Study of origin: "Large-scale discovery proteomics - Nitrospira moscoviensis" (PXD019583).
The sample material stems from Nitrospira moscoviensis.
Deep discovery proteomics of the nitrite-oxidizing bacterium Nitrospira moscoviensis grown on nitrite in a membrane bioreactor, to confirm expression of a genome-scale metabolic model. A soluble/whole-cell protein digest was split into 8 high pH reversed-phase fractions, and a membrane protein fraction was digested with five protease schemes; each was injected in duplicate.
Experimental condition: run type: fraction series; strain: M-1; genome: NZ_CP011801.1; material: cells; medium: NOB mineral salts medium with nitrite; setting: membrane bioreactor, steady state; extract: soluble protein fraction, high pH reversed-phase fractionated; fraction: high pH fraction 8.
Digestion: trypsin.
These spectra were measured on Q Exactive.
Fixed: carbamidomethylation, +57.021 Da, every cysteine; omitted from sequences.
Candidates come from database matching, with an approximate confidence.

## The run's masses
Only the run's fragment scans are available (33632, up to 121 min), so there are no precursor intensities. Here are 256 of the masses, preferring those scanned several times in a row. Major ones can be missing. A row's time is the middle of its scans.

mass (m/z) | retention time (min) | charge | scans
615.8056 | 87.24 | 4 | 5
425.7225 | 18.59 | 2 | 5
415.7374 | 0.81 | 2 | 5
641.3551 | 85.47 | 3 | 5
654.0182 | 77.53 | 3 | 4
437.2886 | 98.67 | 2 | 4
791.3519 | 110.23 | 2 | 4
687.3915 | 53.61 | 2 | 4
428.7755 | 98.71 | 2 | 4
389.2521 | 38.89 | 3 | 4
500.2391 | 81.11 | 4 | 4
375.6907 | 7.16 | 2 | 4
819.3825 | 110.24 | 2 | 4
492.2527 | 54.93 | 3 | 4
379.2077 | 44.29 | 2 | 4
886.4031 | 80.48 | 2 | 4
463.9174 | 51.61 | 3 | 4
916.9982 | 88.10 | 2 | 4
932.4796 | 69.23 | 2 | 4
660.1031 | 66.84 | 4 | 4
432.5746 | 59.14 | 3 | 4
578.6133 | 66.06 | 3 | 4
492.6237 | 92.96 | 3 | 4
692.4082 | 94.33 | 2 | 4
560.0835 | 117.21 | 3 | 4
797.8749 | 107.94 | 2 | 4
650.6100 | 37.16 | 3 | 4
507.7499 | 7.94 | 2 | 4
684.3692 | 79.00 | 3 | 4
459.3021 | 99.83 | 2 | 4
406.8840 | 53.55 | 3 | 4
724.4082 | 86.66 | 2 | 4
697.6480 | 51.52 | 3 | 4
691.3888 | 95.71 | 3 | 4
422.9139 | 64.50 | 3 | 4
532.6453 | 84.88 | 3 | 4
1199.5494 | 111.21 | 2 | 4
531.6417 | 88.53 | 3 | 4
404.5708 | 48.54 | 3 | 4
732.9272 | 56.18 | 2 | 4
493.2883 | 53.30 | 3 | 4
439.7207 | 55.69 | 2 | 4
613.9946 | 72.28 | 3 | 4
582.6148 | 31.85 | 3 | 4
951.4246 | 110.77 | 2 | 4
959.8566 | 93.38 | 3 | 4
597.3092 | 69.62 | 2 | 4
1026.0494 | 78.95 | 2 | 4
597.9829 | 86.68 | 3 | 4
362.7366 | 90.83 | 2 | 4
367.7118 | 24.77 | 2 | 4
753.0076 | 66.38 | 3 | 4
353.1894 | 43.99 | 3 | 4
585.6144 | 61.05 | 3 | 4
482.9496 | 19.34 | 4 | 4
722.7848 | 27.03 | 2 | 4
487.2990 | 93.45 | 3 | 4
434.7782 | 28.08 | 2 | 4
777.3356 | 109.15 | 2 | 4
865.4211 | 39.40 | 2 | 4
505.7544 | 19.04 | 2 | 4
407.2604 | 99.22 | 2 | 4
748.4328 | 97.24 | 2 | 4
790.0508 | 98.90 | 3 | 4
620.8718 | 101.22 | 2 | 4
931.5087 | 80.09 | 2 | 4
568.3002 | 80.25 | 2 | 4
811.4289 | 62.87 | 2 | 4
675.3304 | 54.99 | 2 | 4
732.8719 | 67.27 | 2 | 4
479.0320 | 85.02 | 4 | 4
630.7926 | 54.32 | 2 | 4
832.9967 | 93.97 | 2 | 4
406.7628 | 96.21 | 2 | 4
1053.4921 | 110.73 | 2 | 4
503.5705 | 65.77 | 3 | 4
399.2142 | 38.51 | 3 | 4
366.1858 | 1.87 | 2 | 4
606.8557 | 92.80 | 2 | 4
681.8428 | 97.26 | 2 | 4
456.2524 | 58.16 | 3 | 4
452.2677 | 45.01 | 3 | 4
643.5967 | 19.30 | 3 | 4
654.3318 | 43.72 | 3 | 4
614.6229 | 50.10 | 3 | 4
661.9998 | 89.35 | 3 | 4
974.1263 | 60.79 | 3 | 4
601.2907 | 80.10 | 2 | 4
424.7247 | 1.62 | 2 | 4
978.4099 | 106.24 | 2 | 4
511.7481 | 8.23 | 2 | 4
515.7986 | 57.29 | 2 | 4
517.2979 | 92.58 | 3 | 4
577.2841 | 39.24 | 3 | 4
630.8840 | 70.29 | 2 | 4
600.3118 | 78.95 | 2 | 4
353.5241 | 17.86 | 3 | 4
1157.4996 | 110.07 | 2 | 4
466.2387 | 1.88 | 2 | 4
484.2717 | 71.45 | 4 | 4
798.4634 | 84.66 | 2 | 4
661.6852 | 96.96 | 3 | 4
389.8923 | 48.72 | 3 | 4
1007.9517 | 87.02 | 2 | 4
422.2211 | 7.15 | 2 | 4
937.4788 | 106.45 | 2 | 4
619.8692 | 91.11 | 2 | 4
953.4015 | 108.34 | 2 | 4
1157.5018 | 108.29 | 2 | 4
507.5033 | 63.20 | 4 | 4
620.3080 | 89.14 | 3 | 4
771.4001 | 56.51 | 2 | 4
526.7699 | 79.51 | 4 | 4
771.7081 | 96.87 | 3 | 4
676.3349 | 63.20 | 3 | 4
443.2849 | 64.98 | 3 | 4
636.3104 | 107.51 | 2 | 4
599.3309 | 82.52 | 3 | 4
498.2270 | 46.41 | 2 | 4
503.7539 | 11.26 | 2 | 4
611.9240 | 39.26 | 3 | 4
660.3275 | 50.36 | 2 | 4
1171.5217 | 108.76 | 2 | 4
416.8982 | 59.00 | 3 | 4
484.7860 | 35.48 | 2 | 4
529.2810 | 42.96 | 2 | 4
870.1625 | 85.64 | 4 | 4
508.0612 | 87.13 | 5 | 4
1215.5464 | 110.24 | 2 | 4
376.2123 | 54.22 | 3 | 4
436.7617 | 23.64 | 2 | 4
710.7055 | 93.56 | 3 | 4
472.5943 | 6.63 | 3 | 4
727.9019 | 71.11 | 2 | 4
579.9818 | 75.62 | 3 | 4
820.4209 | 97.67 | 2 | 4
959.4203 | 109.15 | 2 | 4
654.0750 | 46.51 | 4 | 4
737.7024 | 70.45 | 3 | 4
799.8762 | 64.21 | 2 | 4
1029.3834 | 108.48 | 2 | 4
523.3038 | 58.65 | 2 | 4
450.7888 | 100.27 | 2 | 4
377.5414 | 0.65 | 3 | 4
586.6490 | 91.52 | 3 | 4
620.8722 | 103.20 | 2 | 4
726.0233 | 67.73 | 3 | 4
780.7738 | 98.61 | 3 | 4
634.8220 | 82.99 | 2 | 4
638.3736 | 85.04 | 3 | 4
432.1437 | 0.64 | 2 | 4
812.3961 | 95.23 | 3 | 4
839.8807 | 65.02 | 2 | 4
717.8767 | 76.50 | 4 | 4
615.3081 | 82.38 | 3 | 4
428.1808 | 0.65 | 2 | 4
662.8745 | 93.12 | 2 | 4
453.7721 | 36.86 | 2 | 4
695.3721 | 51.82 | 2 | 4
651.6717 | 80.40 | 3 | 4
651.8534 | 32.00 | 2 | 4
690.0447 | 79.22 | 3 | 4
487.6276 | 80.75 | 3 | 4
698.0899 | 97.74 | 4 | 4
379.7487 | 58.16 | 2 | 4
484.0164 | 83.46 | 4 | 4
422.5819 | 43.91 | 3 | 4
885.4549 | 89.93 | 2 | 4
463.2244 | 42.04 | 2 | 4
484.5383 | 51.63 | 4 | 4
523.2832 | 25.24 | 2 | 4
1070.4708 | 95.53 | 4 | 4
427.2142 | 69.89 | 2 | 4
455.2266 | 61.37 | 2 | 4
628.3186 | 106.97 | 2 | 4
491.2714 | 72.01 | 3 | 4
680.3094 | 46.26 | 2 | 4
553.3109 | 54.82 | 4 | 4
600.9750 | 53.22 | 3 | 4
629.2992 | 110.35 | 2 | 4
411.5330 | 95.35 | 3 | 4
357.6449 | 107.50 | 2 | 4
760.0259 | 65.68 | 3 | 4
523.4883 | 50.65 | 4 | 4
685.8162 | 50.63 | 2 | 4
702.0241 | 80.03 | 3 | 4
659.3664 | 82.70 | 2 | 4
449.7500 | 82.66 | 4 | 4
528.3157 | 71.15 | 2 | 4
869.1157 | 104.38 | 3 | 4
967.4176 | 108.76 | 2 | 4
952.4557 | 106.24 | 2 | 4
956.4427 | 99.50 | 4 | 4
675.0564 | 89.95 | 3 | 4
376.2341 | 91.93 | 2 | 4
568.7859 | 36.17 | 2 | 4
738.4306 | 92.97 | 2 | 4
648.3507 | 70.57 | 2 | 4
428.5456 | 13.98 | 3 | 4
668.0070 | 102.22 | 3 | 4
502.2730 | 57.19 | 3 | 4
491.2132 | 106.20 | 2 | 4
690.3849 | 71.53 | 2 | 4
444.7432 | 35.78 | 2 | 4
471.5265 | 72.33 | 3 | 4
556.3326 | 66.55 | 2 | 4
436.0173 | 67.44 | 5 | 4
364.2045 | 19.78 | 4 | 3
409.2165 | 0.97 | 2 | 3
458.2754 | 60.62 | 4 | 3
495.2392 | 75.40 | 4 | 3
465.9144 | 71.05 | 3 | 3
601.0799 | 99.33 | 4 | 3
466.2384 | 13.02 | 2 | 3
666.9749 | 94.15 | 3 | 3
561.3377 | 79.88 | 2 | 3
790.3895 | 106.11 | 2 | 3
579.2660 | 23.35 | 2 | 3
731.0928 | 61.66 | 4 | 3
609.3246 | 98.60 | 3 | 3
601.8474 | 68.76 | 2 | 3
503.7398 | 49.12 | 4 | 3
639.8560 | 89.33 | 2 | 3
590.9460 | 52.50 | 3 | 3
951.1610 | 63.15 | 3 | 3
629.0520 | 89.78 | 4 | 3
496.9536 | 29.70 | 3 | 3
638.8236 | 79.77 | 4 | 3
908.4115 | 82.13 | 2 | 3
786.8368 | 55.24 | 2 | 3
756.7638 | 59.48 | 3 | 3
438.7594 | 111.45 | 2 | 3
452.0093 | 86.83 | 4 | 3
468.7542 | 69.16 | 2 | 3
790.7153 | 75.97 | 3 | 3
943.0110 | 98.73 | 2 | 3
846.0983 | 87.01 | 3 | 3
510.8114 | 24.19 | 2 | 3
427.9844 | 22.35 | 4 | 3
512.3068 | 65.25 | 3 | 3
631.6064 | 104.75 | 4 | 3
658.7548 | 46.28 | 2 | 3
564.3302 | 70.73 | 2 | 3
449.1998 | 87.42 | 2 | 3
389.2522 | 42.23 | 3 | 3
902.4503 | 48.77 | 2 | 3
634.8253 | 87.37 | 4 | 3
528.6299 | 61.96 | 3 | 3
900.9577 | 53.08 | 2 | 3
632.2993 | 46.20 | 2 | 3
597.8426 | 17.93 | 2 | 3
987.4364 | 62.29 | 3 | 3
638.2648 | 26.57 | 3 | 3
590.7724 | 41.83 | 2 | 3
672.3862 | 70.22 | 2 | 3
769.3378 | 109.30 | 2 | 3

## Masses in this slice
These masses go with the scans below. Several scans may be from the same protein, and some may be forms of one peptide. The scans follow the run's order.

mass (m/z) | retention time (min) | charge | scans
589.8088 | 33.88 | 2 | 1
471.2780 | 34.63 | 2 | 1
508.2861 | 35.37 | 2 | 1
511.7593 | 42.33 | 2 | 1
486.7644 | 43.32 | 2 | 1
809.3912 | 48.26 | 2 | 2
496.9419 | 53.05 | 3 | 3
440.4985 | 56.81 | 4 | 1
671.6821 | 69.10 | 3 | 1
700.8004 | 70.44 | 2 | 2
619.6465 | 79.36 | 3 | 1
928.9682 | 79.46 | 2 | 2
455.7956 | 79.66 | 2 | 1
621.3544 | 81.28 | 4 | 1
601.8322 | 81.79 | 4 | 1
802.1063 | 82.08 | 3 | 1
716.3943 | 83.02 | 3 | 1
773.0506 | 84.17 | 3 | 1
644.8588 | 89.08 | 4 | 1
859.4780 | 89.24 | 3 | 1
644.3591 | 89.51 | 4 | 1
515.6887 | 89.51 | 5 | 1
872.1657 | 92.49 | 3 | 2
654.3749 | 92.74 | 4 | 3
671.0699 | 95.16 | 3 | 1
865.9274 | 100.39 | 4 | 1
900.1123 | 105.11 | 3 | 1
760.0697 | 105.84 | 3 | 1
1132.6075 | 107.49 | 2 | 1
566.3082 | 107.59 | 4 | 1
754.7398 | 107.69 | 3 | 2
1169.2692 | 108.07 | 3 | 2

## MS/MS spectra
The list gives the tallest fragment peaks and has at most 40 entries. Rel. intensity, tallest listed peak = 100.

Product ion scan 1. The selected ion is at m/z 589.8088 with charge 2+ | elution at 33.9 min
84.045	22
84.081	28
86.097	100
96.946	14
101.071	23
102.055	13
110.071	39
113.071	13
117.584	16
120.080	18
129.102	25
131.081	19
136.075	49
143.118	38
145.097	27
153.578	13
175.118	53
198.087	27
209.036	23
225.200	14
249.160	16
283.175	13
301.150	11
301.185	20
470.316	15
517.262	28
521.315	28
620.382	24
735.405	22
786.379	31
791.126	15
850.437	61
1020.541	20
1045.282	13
Assignment: GTGIDDVAFKR, probability 0.99
Fragment annotation: 86.097 imm L/I, 850.437 y7, 175.118 y1, 521.315 y4, 84.081 imm K-NH3, 198.087 b3-H2O, 620.382 y5, 735.405 y6, 1020.541 y9, 131.081 a2, 120.080 imm F

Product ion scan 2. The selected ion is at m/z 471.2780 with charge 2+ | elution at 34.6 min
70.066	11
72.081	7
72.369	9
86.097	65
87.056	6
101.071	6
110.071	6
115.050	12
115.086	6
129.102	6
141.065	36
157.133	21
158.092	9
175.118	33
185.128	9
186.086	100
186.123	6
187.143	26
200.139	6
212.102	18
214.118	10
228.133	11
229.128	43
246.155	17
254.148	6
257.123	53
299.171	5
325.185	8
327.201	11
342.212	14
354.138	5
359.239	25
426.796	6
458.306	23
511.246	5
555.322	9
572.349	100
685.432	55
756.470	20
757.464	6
Assignment: GGAAINVLAR, probability 0.99
Fragment annotation: 186.086 b3, 572.349 y5, 86.097 imm L/I, 685.432 y6, 257.123 b4, 229.128 y2-NH3, 175.118 y1, 359.239 y3, 458.306 y4, 157.133 internal AI-CO, 756.470 y7, 246.155 y2, 342.212 y3-NH3, 115.050 b2, 327.201 internal INV, 228.133 internal IN, 214.118 internal NV, 185.128 internal AI, 555.322 y5-NH3, 158.092 a3, 72.081 imm V, 200.139 internal IN-CO, 87.056 a2, 186.123 internal NV-CO, 299.171 internal AIN

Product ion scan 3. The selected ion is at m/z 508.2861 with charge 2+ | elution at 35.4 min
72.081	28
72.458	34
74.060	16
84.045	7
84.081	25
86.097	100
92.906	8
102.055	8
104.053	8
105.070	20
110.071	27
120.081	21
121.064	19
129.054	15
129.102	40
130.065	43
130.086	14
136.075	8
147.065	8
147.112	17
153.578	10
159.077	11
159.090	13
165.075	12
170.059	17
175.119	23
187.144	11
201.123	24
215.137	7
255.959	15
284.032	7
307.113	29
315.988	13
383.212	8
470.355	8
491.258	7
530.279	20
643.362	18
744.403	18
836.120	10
Assignment: TGLTLFHAR, probability 0.99
Fragment annotation: 86.097 imm L/I, 110.071 imm H, 175.119 y1, 120.081 imm F, 530.279 y4, 643.362 y5, 744.403 y6, 74.060 a1, 159.077 b2, 383.212 y3

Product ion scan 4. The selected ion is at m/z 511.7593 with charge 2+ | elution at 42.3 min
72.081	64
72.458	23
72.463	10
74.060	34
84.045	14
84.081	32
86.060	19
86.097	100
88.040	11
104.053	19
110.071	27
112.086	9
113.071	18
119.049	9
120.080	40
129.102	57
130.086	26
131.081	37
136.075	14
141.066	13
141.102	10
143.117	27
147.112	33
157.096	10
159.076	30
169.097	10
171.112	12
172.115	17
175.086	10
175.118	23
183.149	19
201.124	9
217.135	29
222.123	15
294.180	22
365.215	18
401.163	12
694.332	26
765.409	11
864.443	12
Against scan 1, the neutral mass is about 156.10 Da lighter. Moved by the same mass: scan 1's y4 to 365.215 (y3 here), y7 to 694.332 (y6 here), y9 to 864.443 (y8 here).
Assignment: GTGIDDVAFK, probability 0.99
Fragment annotation: 86.097 imm L/I, 72.081 imm V, 129.102 y1-H2O, 120.080 imm F, 131.081 a2, 74.060 imm T, 147.112 y1, 84.081 imm K-NH3, 159.076 b2, 143.117 internal GI-CO, 130.086 y1-NH3, 694.332 y6, 294.180 y2, 365.215 y3, 141.066 b2-H2O, 401.163 internal GIDD, 171.112 internal GI, 864.443 y8, 88.040 imm D

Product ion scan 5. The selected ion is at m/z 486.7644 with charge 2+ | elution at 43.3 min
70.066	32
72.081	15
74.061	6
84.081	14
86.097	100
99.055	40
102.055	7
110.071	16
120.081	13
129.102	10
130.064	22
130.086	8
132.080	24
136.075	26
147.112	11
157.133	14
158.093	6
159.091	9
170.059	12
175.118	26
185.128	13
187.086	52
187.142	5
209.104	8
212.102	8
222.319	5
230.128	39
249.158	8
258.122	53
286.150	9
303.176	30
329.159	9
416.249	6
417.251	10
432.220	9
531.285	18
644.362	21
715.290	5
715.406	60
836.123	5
Assignment: AWALVEQR, probability 0.99
Fragment annotation: 86.097 imm L/I, 715.406 y6, 258.122 b2, 230.128 a2, 303.176 y2, 175.118 y1, 531.285 y4, 72.081 imm V, 157.133 internal AL-CO, 185.128 internal AL, 286.150 y2-NH3, 159.091 imm W, 329.159 b3, 432.220 y3, 102.055 imm E, 158.093 y1-NH3

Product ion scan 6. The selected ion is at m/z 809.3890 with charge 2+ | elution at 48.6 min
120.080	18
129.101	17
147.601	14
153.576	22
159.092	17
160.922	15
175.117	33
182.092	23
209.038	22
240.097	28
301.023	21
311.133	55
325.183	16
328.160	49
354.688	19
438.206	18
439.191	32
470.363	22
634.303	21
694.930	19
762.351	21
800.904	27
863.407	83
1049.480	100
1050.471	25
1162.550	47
Assignment: QAQQLWTQCAEVR, probability 0.99
Fragment annotation: 1049.480 y8, 863.407 y7, 311.133 b3-NH3, 328.160 b3, 1162.550 y9, 175.117 y1, 439.191 b4-NH3, 182.092 b2-H2O, 634.303 y5, 762.351 y6, 438.206 b4-H2O, 159.092 imm W

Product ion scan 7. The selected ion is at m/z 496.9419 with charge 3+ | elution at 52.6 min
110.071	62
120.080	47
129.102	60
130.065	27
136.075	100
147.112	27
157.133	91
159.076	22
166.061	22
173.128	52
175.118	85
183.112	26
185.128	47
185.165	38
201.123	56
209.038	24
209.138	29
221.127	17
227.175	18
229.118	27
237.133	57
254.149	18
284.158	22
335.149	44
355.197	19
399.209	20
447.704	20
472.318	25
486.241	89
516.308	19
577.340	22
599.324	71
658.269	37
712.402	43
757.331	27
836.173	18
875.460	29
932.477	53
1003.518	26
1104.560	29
Assignment: IASLTAGYLISSHR, probability 0.99
Fragment annotation: 136.075 imm Y, 157.133 a2, 486.241 y4, 175.118 y1, 599.324 y5, 110.071 imm H, 201.123 internal SL, 932.477 y8, 173.128 internal SL-CO, 185.128 b2, 712.402 y6, 875.460 y7, 1104.560 y10, 183.112 internal SL-H2O, 1003.518 y9, 159.076 internal AS, 399.209 y3, 227.175 internal LI, 254.149 b3-H2O

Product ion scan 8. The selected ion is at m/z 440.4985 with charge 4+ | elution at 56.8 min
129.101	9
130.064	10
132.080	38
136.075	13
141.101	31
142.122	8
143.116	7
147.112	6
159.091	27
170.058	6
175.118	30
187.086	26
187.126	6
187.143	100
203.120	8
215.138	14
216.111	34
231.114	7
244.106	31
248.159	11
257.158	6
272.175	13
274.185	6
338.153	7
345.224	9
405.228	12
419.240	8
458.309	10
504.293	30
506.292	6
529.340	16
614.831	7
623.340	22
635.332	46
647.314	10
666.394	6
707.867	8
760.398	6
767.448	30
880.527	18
Assignment: TILWGGNHLTHALAVR, probability 0.99
Fragment annotation: 187.143 a2, 216.111 internal WG-CO, 244.106 internal WG, 175.118 y1, 767.448 y7, 159.091 imm W, 623.340 y12 2+, 880.527 y8, 529.340 y5, 215.138 b2, 458.309 y4, 345.224 y3, 707.867 y13-NH3 2+, 614.831 y12-NH3 2+, 666.394 y6, 274.185 y2, 257.158 y2-NH3

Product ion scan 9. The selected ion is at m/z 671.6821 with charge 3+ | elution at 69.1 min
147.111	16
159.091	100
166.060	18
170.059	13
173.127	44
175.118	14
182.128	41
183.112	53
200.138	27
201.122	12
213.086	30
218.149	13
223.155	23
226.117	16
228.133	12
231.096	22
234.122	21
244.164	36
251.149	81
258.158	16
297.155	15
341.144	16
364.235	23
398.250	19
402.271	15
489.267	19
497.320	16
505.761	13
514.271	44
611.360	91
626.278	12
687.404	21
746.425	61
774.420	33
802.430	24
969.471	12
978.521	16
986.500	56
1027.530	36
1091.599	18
Assignment: RGIAVNYPDPQDGLDALAK, probability 0.99
Fragment annotation: 611.360 b6, 746.425 a7, 986.500 b9, 514.271 y10 2+, 1027.530 y10, 774.420 b7, 200.138 y2-H2O, 802.430 y8, 687.404 y7, 398.250 b4, 497.320 b5, 341.144 internal DPQ, 147.111 y1, 402.271 y4, 505.761 y10-NH3 2+, 218.149 y2, 201.122 y2-NH3, 969.471 b9-NH3, 626.278 internal PQDGLD

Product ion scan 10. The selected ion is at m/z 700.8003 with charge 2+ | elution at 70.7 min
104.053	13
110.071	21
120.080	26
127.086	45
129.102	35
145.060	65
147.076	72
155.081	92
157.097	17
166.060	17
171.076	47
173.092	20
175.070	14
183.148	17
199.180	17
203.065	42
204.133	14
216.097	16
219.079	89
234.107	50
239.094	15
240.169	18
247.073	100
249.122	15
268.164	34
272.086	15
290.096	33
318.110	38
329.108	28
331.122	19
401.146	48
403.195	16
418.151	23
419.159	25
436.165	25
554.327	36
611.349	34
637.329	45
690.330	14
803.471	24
Assignment: DMATFTAAGVSDSGA, probability 0.90
Fragment annotation: 247.073 b2, 155.081 internal AT-H2O, 219.079 a2, 147.076 y2, 145.060 internal SG, 234.107 y3, 401.146 b4-H2O, 203.065 internal SD, 318.110 b3, 129.102 internal GV-CO, 290.096 internal SDS, 120.080 imm F, 419.159 b4, 436.165 y5, 418.151 y5-H2O, 173.092 internal AT, 331.122 y4-H2O, 157.097 internal GV, 216.097 y3-H2O, 272.086 internal SDS-H2O, 249.122 internal TF, 175.070 internal SD-CO, 104.053 imm M

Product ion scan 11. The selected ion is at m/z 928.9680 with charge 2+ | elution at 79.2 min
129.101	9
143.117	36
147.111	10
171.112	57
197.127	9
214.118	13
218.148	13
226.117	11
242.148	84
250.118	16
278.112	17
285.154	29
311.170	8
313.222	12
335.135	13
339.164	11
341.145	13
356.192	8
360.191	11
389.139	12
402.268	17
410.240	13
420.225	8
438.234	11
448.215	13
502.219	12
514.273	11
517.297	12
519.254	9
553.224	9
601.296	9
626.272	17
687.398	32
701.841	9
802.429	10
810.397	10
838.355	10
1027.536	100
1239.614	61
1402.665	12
Against scan 9, the neutral mass is about 156.10 Da lighter. The peaks in common include scan 9's y1, y2, y4, y7, y8, y10 and y10 2+. Moved by the same mass: that scan's b4 to 242.148 (b3 here).
Assignment: GIAVNYPDPQDGLDALAK, probability 0.99
Fragment annotation: 1027.536 y10, 242.148 b3, 1239.614 y12, 171.112 b2, 143.117 a2, 687.398 y7, 285.154 internal AVN, 626.272 internal PQDGLD, 278.112 internal NY, 402.268 y4, 250.118 internal NY-CO, 448.215 internal AVNY, 218.148 y2, 214.118 internal VN, 341.145 internal DPQ, 517.297 y5, 1402.665 y13, 313.222 y3-H2O, 514.273 y10 2+, 438.234 b5-NH3, 226.117 internal PQ, 802.429 y8, 147.111 y1, 601.296 b6-NH3, 553.224 internal PDPQD, 701.841 y13 2+, 129.101 y1-H2O

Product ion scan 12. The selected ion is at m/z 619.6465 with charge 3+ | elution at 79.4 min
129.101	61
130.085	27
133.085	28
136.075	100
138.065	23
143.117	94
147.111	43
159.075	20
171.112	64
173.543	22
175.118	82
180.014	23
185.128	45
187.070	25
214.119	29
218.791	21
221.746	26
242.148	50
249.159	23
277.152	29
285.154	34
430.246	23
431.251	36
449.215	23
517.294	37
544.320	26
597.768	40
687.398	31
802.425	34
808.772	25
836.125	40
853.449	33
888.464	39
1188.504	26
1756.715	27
The same neutral mass as scan 11, at another charge and at about the same time. The peaks in common include that scan's b2, b3, y1, y5, y7 and y8.
Assignment: GIAVNYPDPQDGLDALAK, probability 0.90
Fragment annotation: 136.075 imm Y, 143.117 a2, 171.112 b2, 129.101 y1-H2O, 242.148 b3, 147.111 y1, 517.294 y5, 285.154 internal AVN, 802.425 y8, 687.398 y7, 130.085 y1-NH3

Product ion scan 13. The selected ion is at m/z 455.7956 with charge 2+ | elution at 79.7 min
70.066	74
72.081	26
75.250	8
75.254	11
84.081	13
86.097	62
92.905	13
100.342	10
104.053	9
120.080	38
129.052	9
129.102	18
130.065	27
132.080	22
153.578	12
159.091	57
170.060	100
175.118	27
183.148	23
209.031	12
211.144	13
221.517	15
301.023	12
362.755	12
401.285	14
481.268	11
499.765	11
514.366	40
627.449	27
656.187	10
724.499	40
Assignment: WPLLILR, probability 0.99
Fragment annotation: 70.066 imm P, 86.097 imm L/I, 159.091 imm W, 514.366 y4, 724.499 y6, 175.118 y1, 627.449 y5, 183.148 internal PL-CO, 401.285 y3, 211.144 internal PL, 362.755 y6 2+

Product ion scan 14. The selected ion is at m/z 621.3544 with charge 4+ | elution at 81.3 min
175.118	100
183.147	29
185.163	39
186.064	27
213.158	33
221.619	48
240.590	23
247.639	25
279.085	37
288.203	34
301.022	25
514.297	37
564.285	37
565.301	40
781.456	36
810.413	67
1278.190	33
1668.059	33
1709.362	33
Assignment: HAGAQVVVVDMGVKVPLPAVPEIR at M+1, probability 0.60
Fragment annotation: 175.118 y1, 564.285 b6, 514.297 y4, 781.456 y7, 288.203 y2

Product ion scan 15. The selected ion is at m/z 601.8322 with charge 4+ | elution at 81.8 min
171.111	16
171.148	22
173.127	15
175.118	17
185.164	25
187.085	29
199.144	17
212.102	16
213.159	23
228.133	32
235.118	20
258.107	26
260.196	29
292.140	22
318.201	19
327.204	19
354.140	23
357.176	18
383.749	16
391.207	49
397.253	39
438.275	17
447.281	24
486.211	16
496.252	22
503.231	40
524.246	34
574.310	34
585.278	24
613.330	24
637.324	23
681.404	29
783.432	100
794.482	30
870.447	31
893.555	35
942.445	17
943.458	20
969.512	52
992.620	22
Assignment: EKRPAVIVVQEWWGLTDHIK, probability 0.90
Fragment annotation: 783.432 y7, 969.512 y8, 397.253 y3, 893.555 b8, 794.482 b7, 260.196 y2, 681.404 b6, 613.330 y5, 447.281 b8 2+, 354.140 internal TDH, 992.620 b9, 327.204 internal VVQ, 357.176 internal VQE, 438.275 b8-H2O 2+

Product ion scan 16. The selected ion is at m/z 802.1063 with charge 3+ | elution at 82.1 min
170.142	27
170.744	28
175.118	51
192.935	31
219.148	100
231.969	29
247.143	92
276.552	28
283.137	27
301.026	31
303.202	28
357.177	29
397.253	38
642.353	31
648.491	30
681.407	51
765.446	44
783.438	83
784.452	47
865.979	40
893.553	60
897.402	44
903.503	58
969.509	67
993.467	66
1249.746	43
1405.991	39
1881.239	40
The same neutral mass as scan 15, in a different charge state and at about the same time. Shared peaks include scan 15's b6, b8, y3, y7 and y8.
Assignment: EKRPAVIVVQEWWGLTDHIK, probability 0.90
Fragment annotation: 247.143 b4-H2O 2+, 783.438 y7, 969.509 y8, 893.553 b8, 681.407 b6, 1249.746 b11, 397.253 y3, 357.177 internal VQE

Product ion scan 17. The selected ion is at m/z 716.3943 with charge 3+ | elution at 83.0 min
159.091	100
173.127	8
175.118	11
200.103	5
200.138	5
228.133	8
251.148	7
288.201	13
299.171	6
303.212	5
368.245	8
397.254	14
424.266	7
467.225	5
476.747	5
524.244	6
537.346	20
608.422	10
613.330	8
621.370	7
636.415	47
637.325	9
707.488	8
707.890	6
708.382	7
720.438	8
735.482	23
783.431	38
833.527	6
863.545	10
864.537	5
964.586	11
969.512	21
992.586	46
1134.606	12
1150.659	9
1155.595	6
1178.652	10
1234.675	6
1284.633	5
Against scan 16, this peptide measures about 257.14 Da lighter. The peaks in common include that scan's y3, y7 and y8. Shifted by that mass: that scan's b6 to 424.266 (b4 here), b8 to 636.415 (b6 here).
Assignment: RPAVIVVQEWWGLTDHIK, probability 0.99
Fragment annotation: 159.091 imm W, 636.415 b6, 992.586 b9, 783.431 y7, 735.482 b7, 969.512 y8, 537.346 b5, 397.254 y3, 964.586 a9, 608.422 a6, 1178.652 b10, 863.545 b8, 613.330 y5, 707.488 a7, 228.133 internal VQ, 368.245 b7 2+, 251.148 internal HI, 424.266 b4, 1155.595 y9, 467.225 internal LTDH, 476.747 y8-NH3 2+, 1284.633 y10, 200.138 internal VQ-CO

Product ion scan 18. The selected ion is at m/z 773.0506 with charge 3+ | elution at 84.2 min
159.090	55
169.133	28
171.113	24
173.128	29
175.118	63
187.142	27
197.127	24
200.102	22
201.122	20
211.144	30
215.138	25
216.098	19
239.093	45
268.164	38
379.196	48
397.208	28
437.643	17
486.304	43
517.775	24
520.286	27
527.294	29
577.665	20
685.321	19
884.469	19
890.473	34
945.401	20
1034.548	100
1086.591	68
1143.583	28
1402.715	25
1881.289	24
Assignment: QRLEVCWEEPVEQLPTFR at M+1, probability 0.90
Fragment annotation: 1086.591 y9, 175.118 y1, 159.090 imm W, 890.473 y7, 527.294 b4, 520.286 y4

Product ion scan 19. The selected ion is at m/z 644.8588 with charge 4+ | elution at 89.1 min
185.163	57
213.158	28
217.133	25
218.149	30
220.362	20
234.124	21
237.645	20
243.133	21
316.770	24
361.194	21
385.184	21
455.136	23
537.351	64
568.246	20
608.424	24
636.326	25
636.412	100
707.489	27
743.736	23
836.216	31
Assignment: RPAVIVVQEWWGLTDHIKDIAK at M+2, probability 0.60
Fragment annotation: 636.412 b6, 537.351 b5, 218.149 y2, 608.424 a6

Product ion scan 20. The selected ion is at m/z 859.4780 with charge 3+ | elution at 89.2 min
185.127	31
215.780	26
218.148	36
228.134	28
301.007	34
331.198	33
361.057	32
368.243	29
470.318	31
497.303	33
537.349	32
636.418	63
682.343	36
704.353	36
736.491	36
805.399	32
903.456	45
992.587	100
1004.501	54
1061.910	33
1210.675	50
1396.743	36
Assignment: RPAVIVVQEWWGLTDHIKDIAK at M+2, probability 0.90
Fragment annotation: 992.587 b9, 636.418 b6, 1210.675 y11, 218.148 y2, 1396.743 y12, 537.349 b5, 368.243 b7 2+

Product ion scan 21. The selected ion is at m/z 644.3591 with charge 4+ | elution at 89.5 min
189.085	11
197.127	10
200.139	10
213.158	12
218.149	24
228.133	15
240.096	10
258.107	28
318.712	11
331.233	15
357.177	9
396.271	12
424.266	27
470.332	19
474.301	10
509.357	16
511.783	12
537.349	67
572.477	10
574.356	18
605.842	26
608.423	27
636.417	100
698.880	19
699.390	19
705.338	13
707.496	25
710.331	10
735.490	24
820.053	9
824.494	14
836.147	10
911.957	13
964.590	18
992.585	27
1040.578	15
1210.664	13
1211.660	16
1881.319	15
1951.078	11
Against scan 17, the neutral mass is about 427.25 Da heavier. Shared peaks include that scan's b4, b5, b6, b7 and b9. Moved by the same mass: scan 17's y3 to 824.494 (y7 here), y5 to 1040.578 (y9 here), y7 to 1210.664 (y11 here).
Assignment: RPAVIVVQEWWGLTDHIKDIAK, probability 0.99
Fragment annotation: 636.417 b6, 537.349 b5, 258.107 internal QE, 992.585 b9, 424.266 b4, 608.423 a6, 605.842 y11 2+, 707.496 a7, 218.149 y2, 735.490 b7, 698.880 y12 2+, 574.356 y5, 964.590 a9, 509.357 a5, 1211.660 y11 isotope, 331.233 y3, 228.133 internal VQ, 1040.578 y9, 824.494 y7, 1210.664 y11, 911.957 y15-NH3 2+, 213.158 internal VI, 396.271 a4, 511.783 y9-H2O 2+, 318.712 b6 2+, 200.139 y2-H2O, 240.096 internal QE-H2O, 357.177 internal VQE

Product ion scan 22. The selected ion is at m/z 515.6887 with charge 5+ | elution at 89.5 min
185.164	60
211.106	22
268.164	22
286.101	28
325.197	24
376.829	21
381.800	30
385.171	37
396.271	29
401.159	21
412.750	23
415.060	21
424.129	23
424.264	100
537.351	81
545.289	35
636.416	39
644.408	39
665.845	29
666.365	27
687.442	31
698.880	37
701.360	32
The same neutral mass as scan 21, in a different charge state and at about the same time. The peaks in common include scan 21's b4, b5, b6 and y12 2+.
Assignment: RPAVIVVQEWWGLTDHIKDIAK, probability 0.90
Fragment annotation: 424.264 b4, 537.351 b5, 636.416 b6, 698.880 y12 2+, 687.442 y6, 396.271 a4, 325.197 b3, 412.750 y7 2+, 268.164 internal PAV

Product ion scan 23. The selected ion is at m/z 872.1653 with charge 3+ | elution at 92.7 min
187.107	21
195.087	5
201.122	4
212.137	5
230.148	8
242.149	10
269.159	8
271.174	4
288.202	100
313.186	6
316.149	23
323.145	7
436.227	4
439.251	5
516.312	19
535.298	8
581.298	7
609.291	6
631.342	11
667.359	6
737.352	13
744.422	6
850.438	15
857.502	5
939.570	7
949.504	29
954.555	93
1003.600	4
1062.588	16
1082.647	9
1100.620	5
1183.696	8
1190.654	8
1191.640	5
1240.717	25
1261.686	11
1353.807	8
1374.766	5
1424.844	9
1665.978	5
Assignment: SVEVGHQLVLQALGTKPLLDLDLR, probability 0.99
Fragment annotation: 288.202 y2, 954.555 y8, 949.504 b9, 1240.717 y11, 316.149 b3, 187.107 b2, 516.312 y4, 1062.588 b10, 850.438 b8, 737.352 b7, 1261.686 b12, 631.342 y5, 242.149 internal QL, 1082.647 y9, 1424.844 y13, 230.148 internal TK, 1353.807 y12, 1190.654 b11, 1183.696 y10, 581.298 a6, 323.145 internal GHQ, 939.570 y17 2+, 744.422 y6, 667.359 internal PLLDLD, 609.291 b6, 313.186 internal LQA, 857.502 y7, 1374.766 b13, 439.251 internal PLLD, 195.087 internal GH, 1665.978 y15, 212.137 internal TK-H2O, 436.227 internal GHQL, 271.174 y2-NH3, 1003.600 y18 2+

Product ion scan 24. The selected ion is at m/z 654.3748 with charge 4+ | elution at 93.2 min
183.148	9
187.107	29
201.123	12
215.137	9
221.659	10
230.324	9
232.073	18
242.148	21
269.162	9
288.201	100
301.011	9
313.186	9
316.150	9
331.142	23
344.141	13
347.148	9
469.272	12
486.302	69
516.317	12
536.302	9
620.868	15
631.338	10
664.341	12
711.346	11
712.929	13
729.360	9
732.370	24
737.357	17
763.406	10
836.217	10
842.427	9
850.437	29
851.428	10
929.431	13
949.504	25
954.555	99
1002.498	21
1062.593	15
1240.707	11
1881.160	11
The same neutral mass as scan 23, at another charge. Recurring here: that scan's b8, b9, b10, y2, y4, y5, y8 and y11.
Assignment: SVEVGHQLVLQALGTKPLLDLDLR, probability 0.99
Fragment annotation: 288.201 y2, 954.555 y8, 187.107 b2, 850.437 b8, 949.504 b9, 242.148 internal QL, 737.357 b7, 1062.593 b10, 620.868 y11 2+, 344.141 internal DLD, 712.929 y13 2+, 469.272 y8-NH3 2+, 516.317 y4, 1240.707 y11, 631.338 y5, 316.150 b3, 313.186 internal LQA

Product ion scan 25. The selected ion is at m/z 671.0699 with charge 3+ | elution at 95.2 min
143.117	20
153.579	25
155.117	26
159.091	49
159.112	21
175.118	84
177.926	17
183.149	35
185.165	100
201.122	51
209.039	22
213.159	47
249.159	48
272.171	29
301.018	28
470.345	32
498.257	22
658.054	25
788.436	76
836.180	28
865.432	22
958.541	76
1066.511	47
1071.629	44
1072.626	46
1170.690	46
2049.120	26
Assignment: LVSVTDLLVLGIPQKYPR, probability 0.90
Fragment annotation: 185.165 a2, 175.118 y1, 958.541 y8, 788.436 y6, 201.122 internal VT, 213.159 b2, 1170.690 y10, 1072.626 y9 isotope, 1071.629 y9, 272.171 y2

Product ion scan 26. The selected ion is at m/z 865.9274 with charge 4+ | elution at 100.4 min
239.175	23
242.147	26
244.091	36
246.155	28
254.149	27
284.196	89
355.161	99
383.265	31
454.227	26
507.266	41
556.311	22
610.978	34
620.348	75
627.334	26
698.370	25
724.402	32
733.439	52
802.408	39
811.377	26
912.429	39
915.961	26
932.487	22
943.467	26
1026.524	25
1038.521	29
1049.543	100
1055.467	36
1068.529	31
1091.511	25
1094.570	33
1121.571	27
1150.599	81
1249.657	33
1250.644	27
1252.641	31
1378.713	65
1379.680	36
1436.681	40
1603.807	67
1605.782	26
Assignment: AIVVMGADHGVAEEGVSAYPQEVTGQMLLNFAR at M+1, probability 0.90
Fragment annotation: 1049.543 y9, 355.161 internal PQE, 284.196 b3, 1150.599 y10, 620.348 y5, 1603.807 y14, 1378.713 y12, 733.439 y6, 507.266 y4, 1436.681 b15, 802.408 y14 2+, 244.091 internal GAD, 1249.657 y11, 383.265 b4, 246.155 y2, 1121.571 b12, 454.227 internal PQEV

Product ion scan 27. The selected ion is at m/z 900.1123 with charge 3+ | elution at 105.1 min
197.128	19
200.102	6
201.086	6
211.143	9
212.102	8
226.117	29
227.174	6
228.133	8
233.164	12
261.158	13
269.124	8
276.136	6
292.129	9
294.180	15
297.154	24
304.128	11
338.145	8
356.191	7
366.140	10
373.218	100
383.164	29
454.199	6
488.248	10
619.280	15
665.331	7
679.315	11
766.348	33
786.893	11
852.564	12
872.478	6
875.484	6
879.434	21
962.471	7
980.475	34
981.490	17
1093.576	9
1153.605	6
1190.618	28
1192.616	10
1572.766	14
Assignment: LFSSFFTPQAPGGGNPLTLFMDPTR, probability 0.90
Fragment annotation: 373.218 y3, 980.475 y8, 766.348 y6, 226.117 internal PQ, 383.164 internal PGGGN, 1190.618 y10, 297.154 internal PQA, 879.434 y7, 619.280 y5, 1572.766 y15, 261.158 b2, 233.164 a2, 786.893 y15 2+, 488.248 y4, 211.143 internal PL, 1093.576 y9, 212.102 internal NP, 269.124 internal GNP, 356.191 y3-NH3, 962.471 y8-H2O, 200.102 internal QA

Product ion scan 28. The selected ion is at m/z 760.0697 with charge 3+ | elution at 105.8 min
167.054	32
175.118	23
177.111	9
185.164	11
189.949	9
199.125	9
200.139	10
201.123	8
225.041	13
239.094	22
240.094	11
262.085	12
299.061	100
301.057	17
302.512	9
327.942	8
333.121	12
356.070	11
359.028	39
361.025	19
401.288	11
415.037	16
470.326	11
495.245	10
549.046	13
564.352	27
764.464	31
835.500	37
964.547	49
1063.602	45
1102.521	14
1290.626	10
Assignment: LGEGTGAALAM[Oxidation]NLVEASLYILR, probability 0.90
Fragment annotation: 964.547 y8, 1063.602 y9, 835.500 y7, 764.464 y6, 564.352 y4, 175.118 y1, 1102.521 b12, 333.121 internal AM[Oxidation]N, 401.288 y3

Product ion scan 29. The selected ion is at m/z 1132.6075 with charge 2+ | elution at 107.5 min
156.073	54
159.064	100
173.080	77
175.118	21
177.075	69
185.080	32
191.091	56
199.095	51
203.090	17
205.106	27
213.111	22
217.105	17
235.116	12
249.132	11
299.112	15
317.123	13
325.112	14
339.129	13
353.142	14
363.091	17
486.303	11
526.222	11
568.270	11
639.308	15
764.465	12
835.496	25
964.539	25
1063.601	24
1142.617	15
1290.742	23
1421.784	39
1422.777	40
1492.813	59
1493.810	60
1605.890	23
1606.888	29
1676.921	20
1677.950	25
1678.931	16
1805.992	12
Assignment: LGEGTGAALAMNLVEASLYILR at M+2, probability 0.90
Fragment annotation: 1493.810 y13 isotope, 1492.813 y13, 1422.777 y12 isotope, 1421.784 y12, 1606.888 y14 isotope, 964.539 y8, 835.496 y7, 1063.601 y9, 1290.742 y11, 1605.890 y14, 175.118 y1, 1676.921 y15, 639.308 b8-H2O, 764.465 y6, 568.270 b7-H2O

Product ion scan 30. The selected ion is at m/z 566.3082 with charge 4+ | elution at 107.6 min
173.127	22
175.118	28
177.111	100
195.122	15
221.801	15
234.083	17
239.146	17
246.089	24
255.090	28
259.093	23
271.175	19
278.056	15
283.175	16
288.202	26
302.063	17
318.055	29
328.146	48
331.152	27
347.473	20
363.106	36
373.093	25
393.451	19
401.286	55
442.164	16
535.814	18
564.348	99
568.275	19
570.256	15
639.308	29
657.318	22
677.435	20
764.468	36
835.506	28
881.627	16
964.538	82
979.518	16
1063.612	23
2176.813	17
Against scan 28, this peptide measures about 15.98 Da lighter. Shared peaks include that scan's y1, y3, y4, y6, y7, y8 and y9.
Assignment: LGEGTGAALAMNLVEASLYILR, probability 0.90
Fragment annotation: 564.348 y4, 964.538 y8, 401.286 y3, 764.468 y6, 639.308 b8-H2O, 175.118 y1, 835.506 y7, 288.202 y2, 246.089 internal MN, 1063.612 y9, 657.318 b8, 677.435 y5, 568.275 b7-H2O, 271.175 y2-NH3

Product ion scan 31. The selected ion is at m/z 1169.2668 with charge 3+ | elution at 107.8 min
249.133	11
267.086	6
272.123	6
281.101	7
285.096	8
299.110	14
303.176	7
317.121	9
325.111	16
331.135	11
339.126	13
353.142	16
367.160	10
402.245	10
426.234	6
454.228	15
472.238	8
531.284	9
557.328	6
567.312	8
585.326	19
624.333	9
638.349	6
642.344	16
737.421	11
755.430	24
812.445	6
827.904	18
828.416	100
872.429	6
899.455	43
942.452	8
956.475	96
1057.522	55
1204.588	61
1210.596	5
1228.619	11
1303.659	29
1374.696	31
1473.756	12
Assignment: DGVSLLGIGDM[Oxidation]GIGNTTAASALVAVFTGAPAEEVAGR at M+2, probability 0.85
Fragment annotation: 828.416 y8, 956.475 y10, 1204.588 y12, 1057.522 y11, 899.455 y9, 1374.696 y14, 1303.659 y13, 755.430 b8, 585.326 b6, 642.344 b7, 454.228 b5-H2O, 1473.756 y15, 737.421 b8-H2O, 402.245 y4, 531.284 y5, 624.333 b7-H2O, 472.238 b5, 567.312 b6-H2O, 303.176 y3, 557.328 a6, 272.123 b3, 812.445 b9

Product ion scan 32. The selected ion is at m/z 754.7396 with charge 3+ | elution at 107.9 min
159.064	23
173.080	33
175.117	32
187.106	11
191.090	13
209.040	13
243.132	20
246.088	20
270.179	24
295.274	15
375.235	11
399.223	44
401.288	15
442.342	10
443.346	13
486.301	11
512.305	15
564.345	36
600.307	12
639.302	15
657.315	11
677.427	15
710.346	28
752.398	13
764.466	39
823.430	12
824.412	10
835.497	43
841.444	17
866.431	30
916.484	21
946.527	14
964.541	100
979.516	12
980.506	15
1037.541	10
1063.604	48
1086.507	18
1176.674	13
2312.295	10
Same neutral mass as scan 30, at another charge and at about the same time. The peaks in common include scan 30's y1, y3, y4, y5, y6, y7, y8 and y9.
Assignment: LGEGTGAALAMNLVEASLYILR, probability 0.98
Fragment annotation: 964.541 y8, 1063.604 y9, 835.497 y7, 764.466 y6, 564.345 y4, 175.117 y1, 246.088 internal MN, 1086.507 b12, 841.444 b10, 677.427 y5, 639.302 b8-H2O, 401.288 y3, 946.527 y8-H2O, 1176.674 y10, 752.398 b9-H2O, 823.430 b10-H2O, 657.315 b8, 1037.541 y20-H2O 2+

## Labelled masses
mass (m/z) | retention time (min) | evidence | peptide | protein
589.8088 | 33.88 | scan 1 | GTGIDDVAFKR | cobT
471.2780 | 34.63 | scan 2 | GGAAINVLAR | cobT
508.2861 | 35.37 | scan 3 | TGLTLFHAR | Uncharacterized protein (A0A0K2GFL3)
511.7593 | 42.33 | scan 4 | GTGIDDVAFK | cobT
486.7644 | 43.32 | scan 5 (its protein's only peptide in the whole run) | AWALVEQR | waaE (rests on one peptide)
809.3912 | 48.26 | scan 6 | QAQQLWTQCAEVR | Uncharacterized protein (A0A0K2GFL3)
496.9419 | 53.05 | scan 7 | IASLTAGYLISSHR | cobT
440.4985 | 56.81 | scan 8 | TILWGGNHLTHALAVR | GspL periplasmic domain-containing protein (A0A0K2GC50)
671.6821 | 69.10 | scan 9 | RGIAVNYPDPQDGLDALAK | cobT
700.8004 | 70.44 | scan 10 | DMATFTAAGVSDSGA | cobT
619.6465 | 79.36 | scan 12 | GIAVNYPDPQDGLDALAK | cobT
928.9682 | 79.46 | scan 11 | GIAVNYPDPQDGLDALAK | cobT
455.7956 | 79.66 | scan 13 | WPLLILR | xfp
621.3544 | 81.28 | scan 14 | HAGAQVVVVDMGVKVPLPAVPEIR at M+1 (uncertain) | cobT, if the peptide is right
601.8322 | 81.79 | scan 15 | EKRPAVIVVQEWWGLTDHIK | Dienelactone hydrolase-like enzyme (A0A0K2GA41)
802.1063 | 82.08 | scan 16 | EKRPAVIVVQEWWGLTDHIK | Dienelactone hydrolase-like enzyme (A0A0K2GA41)
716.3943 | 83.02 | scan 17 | RPAVIVVQEWWGLTDHIK | Dienelactone hydrolase-like enzyme (A0A0K2GA41)
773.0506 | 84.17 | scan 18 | QRLEVCWEEPVEQLPTFR at M+1 | Uncharacterized protein (A0A0K2GFL3)
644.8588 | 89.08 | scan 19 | RPAVIVVQEWWGLTDHIKDIAK at M+2 (uncertain) | Dienelactone hydrolase-like enzyme (A0A0K2GA41), if the peptide is right
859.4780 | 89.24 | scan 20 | RPAVIVVQEWWGLTDHIKDIAK at M+2 | Dienelactone hydrolase-like enzyme (A0A0K2GA41)
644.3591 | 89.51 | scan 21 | RPAVIVVQEWWGLTDHIKDIAK | Dienelactone hydrolase-like enzyme (A0A0K2GA41)
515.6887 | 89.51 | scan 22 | RPAVIVVQEWWGLTDHIKDIAK | Dienelactone hydrolase-like enzyme (A0A0K2GA41)
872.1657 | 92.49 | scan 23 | SVEVGHQLVLQALGTKPLLDLDLR | cobT
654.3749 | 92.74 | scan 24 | SVEVGHQLVLQALGTKPLLDLDLR | cobT
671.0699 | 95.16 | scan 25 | LVSVTDLLVLGIPQKYPR | xfp
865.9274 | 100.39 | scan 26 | AIVVMGADHGVAEEGVSAYPQEVTGQMLLNFAR at M+1 | cobT
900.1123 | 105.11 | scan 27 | LFSSFFTPQAPGGGNPLTLFMDPTR | Uncharacterized protein (A0A0K2GFL3)
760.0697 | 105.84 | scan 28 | LGEGTGAALAM[Oxidation]NLVEASLYILR | cobT
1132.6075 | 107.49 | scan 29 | LGEGTGAALAMNLVEASLYILR at M+2 | cobT
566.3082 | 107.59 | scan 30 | LGEGTGAALAMNLVEASLYILR | cobT
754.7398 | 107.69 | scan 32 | LGEGTGAALAMNLVEASLYILR | cobT
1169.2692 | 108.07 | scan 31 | DGVSLLGIGDM[Oxidation]GIGNTTAASALVAVFTGAPAEEVAGR at M+2 | cobT

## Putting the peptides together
- Scans 1, 2, 4, 7, 9, 10, 11, 12, 23, 24, 26, 28, 29, 30, 31 and 32: 11 peptides of Nicotinate-nucleotide--dimethylbenzimidazole phosphoribosyltransferase (cobT, A0A0K2GBR3). These scans cover residues 61-103, 166-213, 220-238 and 278-352 of its 352 residues. Scan 14 may belong here too.
- Scans 3, 6, 18 and 27: 4 peptides of Uncharacterized protein (NITMOv2_3356, A0A0K2GFL3). These scans cover residues 243-267, 466-478, 554-571 and 584-592 of its 593 residues.
- Scans 13 and 25: 2 peptides of D-xylulose 5-phosphate/D-fructose 6-phosphate phosphoketolase (xfp, A0A0K2GDM8). These scans cover residues 286-292 and 660-677 of its 801 residues.
- Scans 15, 16, 17, 20, 21 and 22: 3 peptides of Dienelactone hydrolase-like enzyme (NITMOv2_1414, A0A0K2GA41). These scans cover residues 31-54 of its 235 residues. Scan 19 may belong here too.